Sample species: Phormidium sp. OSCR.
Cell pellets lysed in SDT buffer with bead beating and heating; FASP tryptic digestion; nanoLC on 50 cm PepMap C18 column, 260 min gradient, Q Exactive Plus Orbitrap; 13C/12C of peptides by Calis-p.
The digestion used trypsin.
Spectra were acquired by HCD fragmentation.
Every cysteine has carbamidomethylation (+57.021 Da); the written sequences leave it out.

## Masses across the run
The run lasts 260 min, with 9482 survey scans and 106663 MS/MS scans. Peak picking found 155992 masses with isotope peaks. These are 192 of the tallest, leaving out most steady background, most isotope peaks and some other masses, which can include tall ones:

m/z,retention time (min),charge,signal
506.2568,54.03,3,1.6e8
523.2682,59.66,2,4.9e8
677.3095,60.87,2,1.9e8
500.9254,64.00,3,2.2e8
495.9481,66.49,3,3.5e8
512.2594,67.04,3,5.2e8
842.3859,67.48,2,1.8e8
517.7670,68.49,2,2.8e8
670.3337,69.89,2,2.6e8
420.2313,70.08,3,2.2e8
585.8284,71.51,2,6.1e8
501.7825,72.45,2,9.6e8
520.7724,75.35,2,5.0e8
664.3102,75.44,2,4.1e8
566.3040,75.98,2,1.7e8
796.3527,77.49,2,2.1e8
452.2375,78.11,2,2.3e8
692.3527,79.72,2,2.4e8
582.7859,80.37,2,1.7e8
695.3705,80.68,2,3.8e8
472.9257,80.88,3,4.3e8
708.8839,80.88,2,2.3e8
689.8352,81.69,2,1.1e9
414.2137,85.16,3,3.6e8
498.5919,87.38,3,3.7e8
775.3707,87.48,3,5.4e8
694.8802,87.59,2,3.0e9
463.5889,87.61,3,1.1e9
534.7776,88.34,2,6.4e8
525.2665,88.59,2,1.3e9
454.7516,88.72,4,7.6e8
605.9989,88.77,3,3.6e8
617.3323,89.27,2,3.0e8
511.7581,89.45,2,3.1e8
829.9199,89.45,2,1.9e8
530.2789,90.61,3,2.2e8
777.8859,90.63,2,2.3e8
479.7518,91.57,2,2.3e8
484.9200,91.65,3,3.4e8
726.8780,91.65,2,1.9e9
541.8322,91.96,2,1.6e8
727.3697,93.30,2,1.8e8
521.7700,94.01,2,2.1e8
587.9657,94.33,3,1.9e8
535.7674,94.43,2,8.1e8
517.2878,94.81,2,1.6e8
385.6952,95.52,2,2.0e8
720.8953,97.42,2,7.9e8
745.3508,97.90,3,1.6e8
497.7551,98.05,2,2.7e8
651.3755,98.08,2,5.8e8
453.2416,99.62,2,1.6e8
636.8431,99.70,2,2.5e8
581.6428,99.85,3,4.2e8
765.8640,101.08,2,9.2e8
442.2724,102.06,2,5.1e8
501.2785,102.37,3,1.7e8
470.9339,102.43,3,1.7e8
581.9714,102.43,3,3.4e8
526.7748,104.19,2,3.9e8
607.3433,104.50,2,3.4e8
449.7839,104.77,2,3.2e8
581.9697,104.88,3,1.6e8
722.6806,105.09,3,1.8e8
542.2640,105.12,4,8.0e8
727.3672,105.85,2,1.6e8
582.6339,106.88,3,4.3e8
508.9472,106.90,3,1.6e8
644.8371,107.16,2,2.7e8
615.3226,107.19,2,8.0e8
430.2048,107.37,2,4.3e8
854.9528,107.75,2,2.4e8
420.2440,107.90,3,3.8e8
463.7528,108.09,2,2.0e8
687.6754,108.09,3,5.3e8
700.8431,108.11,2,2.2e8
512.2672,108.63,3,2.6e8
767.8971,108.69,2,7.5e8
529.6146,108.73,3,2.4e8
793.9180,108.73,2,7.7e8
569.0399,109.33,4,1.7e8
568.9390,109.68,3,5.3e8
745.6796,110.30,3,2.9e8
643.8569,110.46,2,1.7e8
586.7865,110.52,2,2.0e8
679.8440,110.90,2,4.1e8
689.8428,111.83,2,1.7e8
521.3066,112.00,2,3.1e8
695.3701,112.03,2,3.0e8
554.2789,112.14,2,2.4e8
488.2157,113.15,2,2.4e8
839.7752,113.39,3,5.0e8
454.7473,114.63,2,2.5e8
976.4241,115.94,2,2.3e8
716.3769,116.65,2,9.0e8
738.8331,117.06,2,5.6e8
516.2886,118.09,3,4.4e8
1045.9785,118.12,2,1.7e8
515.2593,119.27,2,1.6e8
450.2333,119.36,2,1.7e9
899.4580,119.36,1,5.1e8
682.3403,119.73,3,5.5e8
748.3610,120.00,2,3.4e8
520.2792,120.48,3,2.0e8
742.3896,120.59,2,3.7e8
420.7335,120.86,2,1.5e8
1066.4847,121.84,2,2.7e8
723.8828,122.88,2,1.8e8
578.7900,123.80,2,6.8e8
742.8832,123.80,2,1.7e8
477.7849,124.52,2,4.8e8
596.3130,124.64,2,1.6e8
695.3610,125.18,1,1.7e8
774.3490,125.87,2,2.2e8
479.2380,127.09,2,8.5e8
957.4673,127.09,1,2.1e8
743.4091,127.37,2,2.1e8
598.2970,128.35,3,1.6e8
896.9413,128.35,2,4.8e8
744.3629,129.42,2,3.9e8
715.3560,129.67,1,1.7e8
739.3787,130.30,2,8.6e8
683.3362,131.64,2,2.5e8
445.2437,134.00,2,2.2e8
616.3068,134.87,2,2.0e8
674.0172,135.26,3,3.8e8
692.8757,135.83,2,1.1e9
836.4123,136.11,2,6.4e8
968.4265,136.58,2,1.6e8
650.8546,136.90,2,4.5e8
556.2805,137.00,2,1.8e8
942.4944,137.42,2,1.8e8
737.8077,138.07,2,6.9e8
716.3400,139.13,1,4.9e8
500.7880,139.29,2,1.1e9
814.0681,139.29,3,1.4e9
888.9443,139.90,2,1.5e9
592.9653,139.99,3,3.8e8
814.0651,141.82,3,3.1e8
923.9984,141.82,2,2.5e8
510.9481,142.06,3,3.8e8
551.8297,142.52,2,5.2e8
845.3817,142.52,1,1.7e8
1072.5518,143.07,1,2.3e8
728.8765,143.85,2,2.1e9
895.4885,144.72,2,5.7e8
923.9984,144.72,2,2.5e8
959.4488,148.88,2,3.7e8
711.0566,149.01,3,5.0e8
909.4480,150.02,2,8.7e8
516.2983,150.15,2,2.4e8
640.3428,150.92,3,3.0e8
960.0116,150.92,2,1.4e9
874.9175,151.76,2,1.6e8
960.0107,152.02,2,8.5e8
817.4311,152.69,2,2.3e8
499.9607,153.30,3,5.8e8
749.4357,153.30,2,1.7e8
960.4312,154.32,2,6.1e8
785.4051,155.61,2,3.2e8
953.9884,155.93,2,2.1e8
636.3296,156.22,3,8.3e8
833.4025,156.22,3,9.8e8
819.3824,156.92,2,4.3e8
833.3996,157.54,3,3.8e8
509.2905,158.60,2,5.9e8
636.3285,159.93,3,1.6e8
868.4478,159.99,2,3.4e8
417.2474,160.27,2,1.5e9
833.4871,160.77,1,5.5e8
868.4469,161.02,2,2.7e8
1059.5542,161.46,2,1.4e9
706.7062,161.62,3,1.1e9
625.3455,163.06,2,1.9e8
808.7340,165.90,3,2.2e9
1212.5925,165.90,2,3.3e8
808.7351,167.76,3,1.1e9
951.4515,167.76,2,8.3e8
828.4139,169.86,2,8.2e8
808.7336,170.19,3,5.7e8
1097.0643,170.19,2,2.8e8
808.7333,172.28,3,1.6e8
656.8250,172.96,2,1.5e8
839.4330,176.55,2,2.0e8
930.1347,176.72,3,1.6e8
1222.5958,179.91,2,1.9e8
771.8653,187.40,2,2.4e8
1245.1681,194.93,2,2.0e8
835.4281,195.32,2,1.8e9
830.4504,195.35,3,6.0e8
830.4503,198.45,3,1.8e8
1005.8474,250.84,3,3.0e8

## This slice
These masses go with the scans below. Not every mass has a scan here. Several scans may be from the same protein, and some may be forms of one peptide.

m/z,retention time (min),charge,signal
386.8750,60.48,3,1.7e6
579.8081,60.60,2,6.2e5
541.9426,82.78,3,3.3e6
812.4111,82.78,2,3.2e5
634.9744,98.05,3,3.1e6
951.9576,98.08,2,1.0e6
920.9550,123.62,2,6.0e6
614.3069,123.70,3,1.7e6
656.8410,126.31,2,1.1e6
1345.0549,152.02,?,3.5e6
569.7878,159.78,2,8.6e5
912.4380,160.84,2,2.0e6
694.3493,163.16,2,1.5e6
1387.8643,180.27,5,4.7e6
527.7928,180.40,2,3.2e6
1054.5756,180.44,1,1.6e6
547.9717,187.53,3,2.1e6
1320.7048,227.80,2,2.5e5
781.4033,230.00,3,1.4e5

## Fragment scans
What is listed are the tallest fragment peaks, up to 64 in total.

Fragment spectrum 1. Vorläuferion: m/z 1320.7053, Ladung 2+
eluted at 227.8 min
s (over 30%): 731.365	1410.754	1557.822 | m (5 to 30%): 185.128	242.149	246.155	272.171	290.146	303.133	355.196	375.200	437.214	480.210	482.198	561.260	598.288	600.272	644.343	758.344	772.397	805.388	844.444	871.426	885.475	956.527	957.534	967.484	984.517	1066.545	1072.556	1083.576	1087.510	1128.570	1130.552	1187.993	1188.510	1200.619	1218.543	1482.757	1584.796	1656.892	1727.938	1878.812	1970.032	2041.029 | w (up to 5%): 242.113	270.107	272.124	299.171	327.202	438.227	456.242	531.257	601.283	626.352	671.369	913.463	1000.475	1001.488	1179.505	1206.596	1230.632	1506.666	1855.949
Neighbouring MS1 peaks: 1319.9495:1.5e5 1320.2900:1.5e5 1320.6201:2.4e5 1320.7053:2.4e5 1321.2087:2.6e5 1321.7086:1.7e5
Proposed peptides:
1) LALSTNANQAVFPLQDLLGLGEEAR, very high, 99%
Identified fragments: 1410.75 = y13, 1557.82 = y14, 731.37 = y7, 1656.89 = y15, 561.26 = y5, 1727.94 = y16, 1128.57 = y21^2, 957.53 = y9, 1970.03 = y18, 1072.56 = y10, 246.16 = y2, 885.48 = a9, 1200.62 = y11, 967.48 = b10-NH3, 1066.55 = b11-NH3, 844.44 = y8, 1083.58 = b11, 984.52 = b10, 185.13 = b2, 242.15 = LQ internal, 375.20 = y3, 913.46 = b9, 299.17 = QAV internal, 671.37 = b7, 1230.63 = b12

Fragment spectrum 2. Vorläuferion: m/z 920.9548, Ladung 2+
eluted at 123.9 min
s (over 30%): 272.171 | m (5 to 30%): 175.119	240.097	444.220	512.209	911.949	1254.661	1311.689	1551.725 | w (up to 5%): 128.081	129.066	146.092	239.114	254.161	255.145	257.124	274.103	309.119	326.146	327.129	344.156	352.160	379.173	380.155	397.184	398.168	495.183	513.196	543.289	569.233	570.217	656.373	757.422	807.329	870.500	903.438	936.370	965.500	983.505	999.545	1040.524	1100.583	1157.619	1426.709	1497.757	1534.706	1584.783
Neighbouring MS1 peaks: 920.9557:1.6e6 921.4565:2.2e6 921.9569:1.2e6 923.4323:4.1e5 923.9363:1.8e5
Proposed peptides:
1) QQTGDGPGTELTLVGDPR, very high, 99%
Identified fragments: 272.17 = y2, 1311.69 = y13, 1551.73 = b16-H2O, 911.95 = parent-H2O^2, 512.21 = b5-H2O, 444.22 = y4, 1254.66 = y12, 240.10 = b2-NH3, 175.12 = y1, 257.12 = b2, 1584.78 = y16, 327.13 = GDGP internal, 757.42 = y7, 543.29 = y5, 999.55 = y9, 870.50 = y8, 1426.71 = y14, 656.37 = y6, 239.11 = b2-H2O, 274.10 = TGD internal, 397.18 = b4-H2O, 398.17 = b4-NH3, 513.20 = b5-NH3, 569.23 = b6-H2O, 255.15 = y2-NH3, 1157.62 = y11, 570.22 = b6-NH3, 254.16 = y2-H2O

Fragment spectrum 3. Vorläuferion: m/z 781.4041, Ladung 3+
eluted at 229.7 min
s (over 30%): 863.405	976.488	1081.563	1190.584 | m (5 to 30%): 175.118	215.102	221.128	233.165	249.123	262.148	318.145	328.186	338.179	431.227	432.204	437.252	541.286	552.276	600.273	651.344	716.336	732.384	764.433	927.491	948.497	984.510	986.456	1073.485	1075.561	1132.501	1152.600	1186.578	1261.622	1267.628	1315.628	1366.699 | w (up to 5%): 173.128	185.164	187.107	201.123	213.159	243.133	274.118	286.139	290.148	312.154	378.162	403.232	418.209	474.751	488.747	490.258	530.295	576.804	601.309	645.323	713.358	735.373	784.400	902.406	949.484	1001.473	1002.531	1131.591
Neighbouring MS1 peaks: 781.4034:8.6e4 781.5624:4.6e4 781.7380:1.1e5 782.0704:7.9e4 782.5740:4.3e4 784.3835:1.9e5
Proposed peptides:
1) VRDVMDFIVDAPGYLVDVYR, high, 90%
Identified fragments: 1081.56 = y9, 863.41 = b7, 976.49 = b8, 1190.58 = b10, 716.34 = b6, 651.34 = y5, 541.29 = y9^2, 984.51 = y8, 1261.62 = b11, 1267.63 = y11, 437.25 = y3, 764.43 = y6, 552.28 = y4, 175.12 = y1, 318.15 = PGY internal, 927.49 = y7, 1152.60 = y10, 215.10 = DV internal, 948.50 = a8, 431.23 = PGYL internal, 1366.70 = y12, 328.19 = IVD internal, 432.20 = b7^2, 338.18 = y2, 1075.56 = b9, 378.16 = DVY internal, 213.16 = IV internal, 488.75 = b8^2, 601.31 = b5, 185.16 = IV-CO internal, 286.14 = VDA internal, 645.32 = PGYLVD internal, 187.11 = DV-CO internal, 576.80 = y10^2, 530.30 = PGYLV internal

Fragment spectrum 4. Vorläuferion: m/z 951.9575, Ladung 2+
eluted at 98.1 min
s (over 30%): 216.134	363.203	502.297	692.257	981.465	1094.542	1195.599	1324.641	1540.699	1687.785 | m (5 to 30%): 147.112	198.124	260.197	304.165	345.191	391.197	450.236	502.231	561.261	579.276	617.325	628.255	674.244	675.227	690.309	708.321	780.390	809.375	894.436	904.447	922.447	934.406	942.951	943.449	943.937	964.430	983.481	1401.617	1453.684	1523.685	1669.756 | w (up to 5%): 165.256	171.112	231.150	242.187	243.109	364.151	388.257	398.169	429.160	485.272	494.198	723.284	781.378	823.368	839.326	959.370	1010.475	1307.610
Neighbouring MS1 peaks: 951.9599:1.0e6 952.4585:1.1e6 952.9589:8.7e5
Proposed peptides:
1) SKFSEETLSNYDNQLK, very high, 99%
Identified fragments: 981.47 = y8, 216.13 = b2, 363.20 = b3, 502.30 = y4, 1094.54 = y9, 1195.60 = y10, 1687.79 = y14, 1324.64 = y11, 894.44 = y7, 780.39 = y6, 617.33 = y5, 345.19 = b3-H2O, 579.28 = b5, 708.32 = b6, 450.24 = b4, 260.20 = y2, 922.45 = b8, 1453.68 = y12, 147.11 = y1, 943.45 = parent-NH3^2, 942.95 = parent-H2O^2, 198.12 = b2-H2O, 1401.62 = b12, 809.38 = b7, 1523.69 = y13-NH3, 904.45 = b8-H2O, 964.43 = y8-NH3, 1669.76 = y14-H2O, 690.31 = b6-H2O, 781.38 = a7, 243.11 = NQ internal, 1307.61 = y11-NH3, 485.27 = y4-NH3, 388.26 = y3, 242.19 = y2-H2O, 364.15 = FSE internal

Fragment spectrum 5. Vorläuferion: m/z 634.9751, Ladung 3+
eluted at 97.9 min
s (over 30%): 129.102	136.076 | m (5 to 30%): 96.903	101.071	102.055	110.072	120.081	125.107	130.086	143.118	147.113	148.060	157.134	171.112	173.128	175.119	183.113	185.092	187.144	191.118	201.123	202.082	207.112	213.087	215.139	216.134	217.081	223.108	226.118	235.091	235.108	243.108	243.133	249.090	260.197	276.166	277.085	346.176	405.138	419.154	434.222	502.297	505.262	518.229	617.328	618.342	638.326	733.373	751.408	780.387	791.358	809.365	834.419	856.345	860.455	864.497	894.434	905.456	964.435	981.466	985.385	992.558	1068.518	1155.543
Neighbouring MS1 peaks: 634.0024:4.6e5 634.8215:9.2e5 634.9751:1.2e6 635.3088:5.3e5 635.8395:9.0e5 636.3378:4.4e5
The same neutral mass as scan 4, at another charge and at about the same time. Shared peaks include scan 4's b7, y1, y2, y4, y5, y6, y7 and y8.
Proposed peptides:
1) SKFSEETLSNYDNQLK, very high, 99%
Identified fragments: 136.08 = Y immonium, 129.10 = y1-H2O, 617.33 = y5, 780.39 = y6, 120.08 = F immonium, 346.18 = b3-NH3, 894.43 = y7, 147.11 = y1, 502.30 = y4, 809.37 = b7, 981.47 = y8, 101.07 = Q immonium, 791.36 = b7-H2O, 216.13 = b2, 102.06 = E immonium, 260.20 = y2, 130.09 = y1-NH3, 964.44 = y8-NH3

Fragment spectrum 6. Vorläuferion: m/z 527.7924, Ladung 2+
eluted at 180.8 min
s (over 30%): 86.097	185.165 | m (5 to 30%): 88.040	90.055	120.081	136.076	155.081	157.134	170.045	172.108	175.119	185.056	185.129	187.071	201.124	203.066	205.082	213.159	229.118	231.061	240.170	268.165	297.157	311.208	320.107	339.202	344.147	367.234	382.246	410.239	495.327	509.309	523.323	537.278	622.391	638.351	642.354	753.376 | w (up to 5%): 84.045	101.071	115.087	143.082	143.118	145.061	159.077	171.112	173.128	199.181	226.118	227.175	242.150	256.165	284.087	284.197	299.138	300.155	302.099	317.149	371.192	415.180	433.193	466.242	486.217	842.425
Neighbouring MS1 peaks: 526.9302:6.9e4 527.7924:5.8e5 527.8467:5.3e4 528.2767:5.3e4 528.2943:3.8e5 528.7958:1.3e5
Proposed peptides:
1) VLPGIAALDDA, very high, 99%
Identified fragments: 86.10 = L/I immonium, 185.17 = a2, 410.24 = PGIAA internal, 205.08 = y2, 268.17 = LPG internal, 339.20 = PGIA internal, 90.06 = y1, 213.16 = b2, 88.04 = D immonium, 344.15 = LDD internal, 187.07 = y2-H2O, 523.32 = PGIAAL internal, 622.39 = b7, 320.11 = y3, 367.23 = b4, 415.18 = y4-H2O, 302.10 = y3-H2O, 256.17 = IAA internal, 371.19 = AALD internal, 433.19 = y4, 842.43 = y9, 242.15 = GIA internal, 300.16 = ALD internal, 486.22 = y5-H2O

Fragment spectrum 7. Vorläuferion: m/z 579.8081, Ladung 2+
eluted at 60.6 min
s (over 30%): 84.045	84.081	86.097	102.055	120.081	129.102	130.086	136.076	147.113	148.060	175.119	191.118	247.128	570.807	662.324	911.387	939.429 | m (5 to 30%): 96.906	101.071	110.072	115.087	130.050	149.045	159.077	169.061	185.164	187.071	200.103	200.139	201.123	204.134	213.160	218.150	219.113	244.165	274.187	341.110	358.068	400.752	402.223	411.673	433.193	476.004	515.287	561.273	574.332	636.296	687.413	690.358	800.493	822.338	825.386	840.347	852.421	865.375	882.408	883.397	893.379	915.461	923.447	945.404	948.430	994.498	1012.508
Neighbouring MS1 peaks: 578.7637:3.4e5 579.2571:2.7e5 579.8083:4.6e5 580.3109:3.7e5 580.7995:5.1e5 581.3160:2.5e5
Proposed peptides:
1) EGGDIIREAAK, very high, 99%
Identified fragments: 129.10 = y1-H2O, 147.11 = y1, 86.10 = L/I immonium, 84.08 = K-NH3 immonium, 570.81 = parent-H2O^2, 130.09 = y1-NH3, 84.05 = E-H2O immonium, 102.06 = a1, 218.15 = y2, 687.41 = y6, 1012.51 = b10, 800.49 = y7, 169.06 = b2-H2O, 159.08 = a2, 341.11 = b4-H2O, 574.33 = y5, 515.29 = y10^2, 201.12 = y2-NH3, 994.50 = b10-H2O, 187.07 = b2, 400.75 = y7^2, 200.14 = y2-H2O, 852.42 = b8-H2O, 923.45 = b9-H2O

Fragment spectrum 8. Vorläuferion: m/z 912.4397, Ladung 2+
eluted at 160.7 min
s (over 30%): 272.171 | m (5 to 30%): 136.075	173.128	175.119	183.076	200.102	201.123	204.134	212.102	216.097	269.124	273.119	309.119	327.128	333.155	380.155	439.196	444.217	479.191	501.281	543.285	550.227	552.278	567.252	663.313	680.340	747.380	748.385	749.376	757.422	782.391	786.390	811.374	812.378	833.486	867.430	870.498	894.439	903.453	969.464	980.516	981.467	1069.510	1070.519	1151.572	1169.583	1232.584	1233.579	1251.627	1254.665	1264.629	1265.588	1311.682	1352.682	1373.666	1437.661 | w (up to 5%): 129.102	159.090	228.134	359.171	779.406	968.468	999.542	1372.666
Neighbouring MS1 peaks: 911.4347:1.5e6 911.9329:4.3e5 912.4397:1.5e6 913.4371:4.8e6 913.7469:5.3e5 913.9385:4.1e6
Relative to scan 2, this peptide measures about 17.03 Da lighter. The peaks in common include scan 2's y2, y4, y5, y7, y8, y9, y12 and y13.
Proposed peptides:
1) [-17.0265]-QQTGDGPGTELTLVGDPR, very high, 99%
Identified fragments: 272.17 = y2, 175.12 = y1, 1437.66 = b15, 444.22 = y4, 212.10 = a2, 543.29 = y5, 1254.67 = y12, 327.13 = GDGP internal, 757.42 = y7, 380.16 = b4-H2O, 870.50 = y8, 1311.68 = y13, 999.54 = y9

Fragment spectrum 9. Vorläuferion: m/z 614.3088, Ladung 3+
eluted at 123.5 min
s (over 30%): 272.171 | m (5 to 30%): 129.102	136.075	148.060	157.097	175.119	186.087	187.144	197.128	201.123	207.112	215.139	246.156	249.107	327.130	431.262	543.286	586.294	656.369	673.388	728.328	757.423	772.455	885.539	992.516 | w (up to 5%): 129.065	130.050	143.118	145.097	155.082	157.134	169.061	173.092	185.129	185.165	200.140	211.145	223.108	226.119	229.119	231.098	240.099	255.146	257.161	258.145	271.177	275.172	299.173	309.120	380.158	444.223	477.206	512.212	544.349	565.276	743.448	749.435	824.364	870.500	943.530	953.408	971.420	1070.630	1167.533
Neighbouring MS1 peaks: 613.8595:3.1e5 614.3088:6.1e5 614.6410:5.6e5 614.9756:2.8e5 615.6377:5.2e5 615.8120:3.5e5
The same neutral mass as scan 2, at another charge and at about the same time. The peaks in common include scan 2's y1, y2, y4, y5, y6, y7 and y8.
Proposed peptides:
1) QQTGDGPGTELTLVGDPR, high, 90%
Identified fragments: 272.17 = y2, 175.12 = y1, 757.42 = y7, 543.29 = y5, 656.37 = y6, 327.13 = GDGP internal, 444.22 = y4, 240.10 = b2-NH3, 971.42 = b10, 255.15 = y2-NH3, 953.41 = b10-H2O, 1167.53 = b12-H2O, 512.21 = b5-H2O, 870.50 = y8, 824.36 = b9-H2O

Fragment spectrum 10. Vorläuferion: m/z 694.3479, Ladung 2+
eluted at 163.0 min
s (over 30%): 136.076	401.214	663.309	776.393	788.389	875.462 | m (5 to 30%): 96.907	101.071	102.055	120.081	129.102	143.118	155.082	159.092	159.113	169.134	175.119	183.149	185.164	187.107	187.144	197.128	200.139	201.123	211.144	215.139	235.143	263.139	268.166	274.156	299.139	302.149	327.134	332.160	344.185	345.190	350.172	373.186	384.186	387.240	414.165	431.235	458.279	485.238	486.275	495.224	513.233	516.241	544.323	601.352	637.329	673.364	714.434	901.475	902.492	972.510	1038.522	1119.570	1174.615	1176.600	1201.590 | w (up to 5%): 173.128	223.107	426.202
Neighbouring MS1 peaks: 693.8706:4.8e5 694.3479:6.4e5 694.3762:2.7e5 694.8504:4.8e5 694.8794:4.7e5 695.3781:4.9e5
Proposed peptides:
1) VSYYVLFDPER, very high, 99%
Identified fragments: 136.08 = Y immonium, 401.21 = y3, 776.39 = y6, 875.46 = y7, 663.31 = y5, 175.12 = y1, 332.16 = y5^2, 1038.52 = y8, 120.08 = F immonium, 299.14 = YY-CO internal, 414.17 = SYY internal, 327.13 = YY internal, 187.11 = b2, 513.23 = b4, 516.24 = y4, 350.17 = b3, 159.11 = a2, 485.24 = a4, 1201.59 = y9, 495.22 = b4-H2O, 384.19 = y3-NH3, 263.14 = YV internal, 102.06 = E immonium, 235.14 = YV-CO internal, 426.20 = YYV internal

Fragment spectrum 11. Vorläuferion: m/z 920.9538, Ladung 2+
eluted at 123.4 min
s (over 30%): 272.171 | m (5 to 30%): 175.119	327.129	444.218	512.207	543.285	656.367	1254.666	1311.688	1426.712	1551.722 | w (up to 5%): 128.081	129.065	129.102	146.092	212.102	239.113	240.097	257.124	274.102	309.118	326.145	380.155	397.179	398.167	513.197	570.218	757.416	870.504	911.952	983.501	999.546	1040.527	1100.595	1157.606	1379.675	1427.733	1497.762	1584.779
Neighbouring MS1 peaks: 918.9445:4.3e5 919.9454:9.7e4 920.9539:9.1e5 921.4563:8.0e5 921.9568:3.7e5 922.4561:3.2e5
The same precursor as scan 2. Recurring here: that scan's y7, y8, y9, y11, y12, y13, y14 and y16.
Proposed peptides:
1) QQTGDGPGTELTLVGDPR, very high, 99%
Identified fragments: 272.17 = y2, 1311.69 = y13, 1254.67 = y12, 512.21 = b5-H2O, 1551.72 = b16-H2O, 175.12 = y1, 543.29 = y5, 444.22 = y4, 656.37 = y6, 327.13 = GDGP internal, 1426.71 = y14, 911.95 = parent-H2O^2, 240.10 = b2-NH3, 870.50 = y8, 1584.78 = y16, 257.12 = b2, 757.42 = y7, 239.11 = b2-H2O, 274.10 = TGD internal, 999.55 = y9, 513.20 = b5-NH3, 398.17 = b4-NH3, 397.18 = b4-H2O, 1100.60 = y10, 1157.61 = y11, 570.22 = b6-NH3, 1379.68 = b14-H2O, 212.10 = GPG internal

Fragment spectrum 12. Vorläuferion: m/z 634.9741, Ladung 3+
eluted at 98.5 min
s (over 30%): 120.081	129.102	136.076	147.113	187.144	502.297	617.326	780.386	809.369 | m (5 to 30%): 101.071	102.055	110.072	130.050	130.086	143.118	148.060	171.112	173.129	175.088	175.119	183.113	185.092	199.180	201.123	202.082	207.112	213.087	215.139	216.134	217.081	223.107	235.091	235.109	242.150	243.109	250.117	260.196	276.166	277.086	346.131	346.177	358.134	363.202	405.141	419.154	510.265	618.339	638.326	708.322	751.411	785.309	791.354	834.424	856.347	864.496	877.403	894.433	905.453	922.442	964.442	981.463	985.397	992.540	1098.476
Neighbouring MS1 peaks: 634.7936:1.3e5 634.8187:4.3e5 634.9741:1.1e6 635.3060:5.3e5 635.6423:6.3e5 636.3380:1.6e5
Same neutral mass as scan 4, in a different charge state and at about the same time. Recurring here: scan 4's b8, y1, y2, y4, y5, y6, y7 and y8.
Proposed peptides:
1) SKFSEETLSNYDNQLK, very high, 99%
Identified fragments: 136.08 = Y immonium, 129.10 = y1-H2O, 617.33 = y5, 120.08 = F immonium, 502.30 = y4, 187.14 = TL-CO internal, 809.37 = b7, 147.11 = y1, 780.39 = y6, 981.46 = y8, 216.13 = b2, 791.35 = b7-H2O, 894.43 = y7, 201.12 = LS internal, 102.06 = E immonium, 964.44 = y8-NH3, 173.13 = LS-CO internal, 130.09 = y1-NH3, 101.07 = Q immonium, 202.08 = SN internal, 215.14 = TL internal, 243.11 = NQ internal, 207.11 = FS-CO internal, 260.20 = y2, 708.32 = b6, 235.11 = FS internal, 358.13 = DNQ internal, 217.08 = SE internal, 346.18 = b3-NH3, 183.11 = LS-H2O internal, 922.44 = b8, 877.40 = y7-NH3, 363.20 = b3, 242.15 = QL internal

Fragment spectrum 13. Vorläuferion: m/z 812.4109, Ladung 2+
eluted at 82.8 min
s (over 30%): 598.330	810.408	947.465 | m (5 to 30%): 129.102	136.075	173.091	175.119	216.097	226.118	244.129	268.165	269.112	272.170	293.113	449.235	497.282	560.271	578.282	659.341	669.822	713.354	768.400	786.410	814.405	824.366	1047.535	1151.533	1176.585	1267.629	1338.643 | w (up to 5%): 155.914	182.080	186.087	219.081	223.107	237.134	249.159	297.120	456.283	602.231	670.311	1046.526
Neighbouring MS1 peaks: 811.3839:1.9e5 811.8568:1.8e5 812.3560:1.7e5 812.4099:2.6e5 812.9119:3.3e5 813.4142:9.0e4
Proposed peptides:
1) ATIYEVHPDTPQPR, very high, 99%
Identified fragments: 810.41 = y7, 598.33 = y5, 947.47 = y8, 268.17 = b3-H2O, 272.17 = y2, 814.41 = b7, 578.28 = b5, 497.28 = y4, 659.34 = b6-H2O, 560.27 = b5-H2O, 175.12 = y1, 669.82 = y11^2, 136.08 = Y immonium, 786.41 = a7, 173.09 = b2, 713.35 = y6, 226.12 = PQ internal, 1338.64 = y11, 449.24 = b4, 293.11 = YE internal, 1046.53 = y9, 237.13 = VH internal

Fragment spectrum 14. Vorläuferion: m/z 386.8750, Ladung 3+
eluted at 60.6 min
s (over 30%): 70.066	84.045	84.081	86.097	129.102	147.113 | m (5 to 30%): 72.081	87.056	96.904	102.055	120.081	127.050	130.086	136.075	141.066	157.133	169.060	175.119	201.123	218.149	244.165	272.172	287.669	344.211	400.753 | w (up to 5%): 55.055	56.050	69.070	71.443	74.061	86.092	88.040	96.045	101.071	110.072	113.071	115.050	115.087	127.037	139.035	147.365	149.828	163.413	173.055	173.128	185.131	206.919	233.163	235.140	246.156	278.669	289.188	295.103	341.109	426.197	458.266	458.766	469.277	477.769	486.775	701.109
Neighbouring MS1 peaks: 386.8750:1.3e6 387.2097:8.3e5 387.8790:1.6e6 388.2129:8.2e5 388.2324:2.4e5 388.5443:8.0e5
Same neutral mass as scan 7, in a different charge state and at about the same time. Shared peaks include scan 7's y1, y2 and y7^2.
Proposed peptides:
1) EGGDIIREAAK, very high, 99%
Identified fragments: 86.10 = L/I immonium, 84.05 = E-H2O immonium, 129.10 = y1-H2O, 84.08 = K-NH3 immonium, 147.11 = y1, 130.09 = y1-NH3, 169.06 = b2-H2O, 400.75 = y7^2, 344.21 = y6^2, 287.67 = y5^2, 102.06 = a1, 201.12 = y2-NH3, 218.15 = y2, 341.11 = b4-H2O, 486.78 = y9^2, 477.77 = y9-H2O^2, 289.19 = y3, 458.77 = y8^2 13C, 88.04 = D immonium, 458.27 = y8^2, 74.06 = y1^2

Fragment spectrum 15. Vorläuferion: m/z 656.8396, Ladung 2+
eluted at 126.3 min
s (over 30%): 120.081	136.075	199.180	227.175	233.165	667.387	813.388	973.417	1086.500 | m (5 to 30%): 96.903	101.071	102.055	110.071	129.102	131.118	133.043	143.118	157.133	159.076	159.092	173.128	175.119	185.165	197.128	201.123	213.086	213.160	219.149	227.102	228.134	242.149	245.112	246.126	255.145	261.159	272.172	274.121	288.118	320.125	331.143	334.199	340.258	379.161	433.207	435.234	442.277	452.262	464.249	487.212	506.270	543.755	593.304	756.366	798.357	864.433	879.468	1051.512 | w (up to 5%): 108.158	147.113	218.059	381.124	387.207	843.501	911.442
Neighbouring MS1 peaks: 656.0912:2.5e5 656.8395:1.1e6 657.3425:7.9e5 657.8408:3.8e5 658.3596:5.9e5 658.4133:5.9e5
Proposed peptides:
1) LLICGYSAYPR, high, 95%
2) LIICGYSAYPR, very low, 5%
Identified fragments, taking the likeliest candidate: 199.18 = a2, 227.18 = b2, 973.42 = y8, 813.39 = y7, 1086.50 = y9, 136.08 = Y immonium, 593.30 = y5, 175.12 = y1, 272.17 = y2, 274.12 = IC internal, 756.37 = y6, 331.14 = ICG internal, 506.27 = y4, 487.21 = y8^2, 435.23 = y3, 340.26 = b3, 543.76 = y9^2, 255.15 = y2-NH3, 246.13 = IC-CO internal, 159.08 = SA internal, 379.16 = GYSA internal, 133.04 = C(cam) immonium, 387.21 = LIC internal, 218.06 = CG internal, 381.12 = CGY internal

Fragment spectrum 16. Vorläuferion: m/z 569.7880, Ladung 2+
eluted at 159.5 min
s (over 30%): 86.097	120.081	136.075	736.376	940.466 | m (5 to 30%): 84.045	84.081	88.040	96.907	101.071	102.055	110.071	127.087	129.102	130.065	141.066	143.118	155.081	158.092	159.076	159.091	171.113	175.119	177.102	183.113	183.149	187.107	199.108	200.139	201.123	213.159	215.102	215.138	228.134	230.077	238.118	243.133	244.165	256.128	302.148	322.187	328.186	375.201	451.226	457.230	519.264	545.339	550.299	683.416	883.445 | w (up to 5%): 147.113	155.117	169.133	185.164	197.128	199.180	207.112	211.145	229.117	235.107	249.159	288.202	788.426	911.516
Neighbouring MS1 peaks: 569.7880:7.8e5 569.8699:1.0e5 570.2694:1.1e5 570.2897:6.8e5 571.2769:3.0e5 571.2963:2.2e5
Proposed peptides:
1) TPGFWVEFR, very high, 99%
Identified fragments: 120.08 = F immonium, 940.47 = y7, 736.38 = y5, 171.11 = a2, 322.19 = y2, 175.12 = y1, 550.30 = y4, 159.09 = W immonium, 199.11 = b2, 519.26 = y8^2, 883.45 = y6, 84.05 = E-H2O immonium, 256.13 = b3, 302.15 = PGF internal, 451.23 = y3, 102.06 = E immonium, 228.13 = a3, 238.12 = b3-H2O, 158.09 = y1-NH3

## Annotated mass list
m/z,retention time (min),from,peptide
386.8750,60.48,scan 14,EGGDIIREAAK
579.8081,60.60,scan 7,EGGDIIREAAK
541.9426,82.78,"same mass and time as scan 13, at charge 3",ATIYEVHPDTPQPR
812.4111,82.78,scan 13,ATIYEVHPDTPQPR
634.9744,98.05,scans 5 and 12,SKFSEETLSNYDNQLK
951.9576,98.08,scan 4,SKFSEETLSNYDNQLK
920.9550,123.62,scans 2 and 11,QQTGDGPGTELTLVGDPR
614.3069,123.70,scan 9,QQTGDGPGTELTLVGDPR
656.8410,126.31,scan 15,LLICGYSAYPR
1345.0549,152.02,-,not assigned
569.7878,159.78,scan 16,TPGFWVEFR
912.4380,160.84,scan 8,[-17.0265]-QQTGDGPGTELTLVGDPR
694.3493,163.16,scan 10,VSYYVLFDPER
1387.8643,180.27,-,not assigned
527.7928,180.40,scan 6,VLPGIAALDDA
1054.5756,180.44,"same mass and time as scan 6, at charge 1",VLPGIAALDDA
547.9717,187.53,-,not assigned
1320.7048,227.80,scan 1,LALSTNANQAVFPLQDLLGLGEEAR
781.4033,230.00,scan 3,VRDVMDFIVDAPGYLVDVYR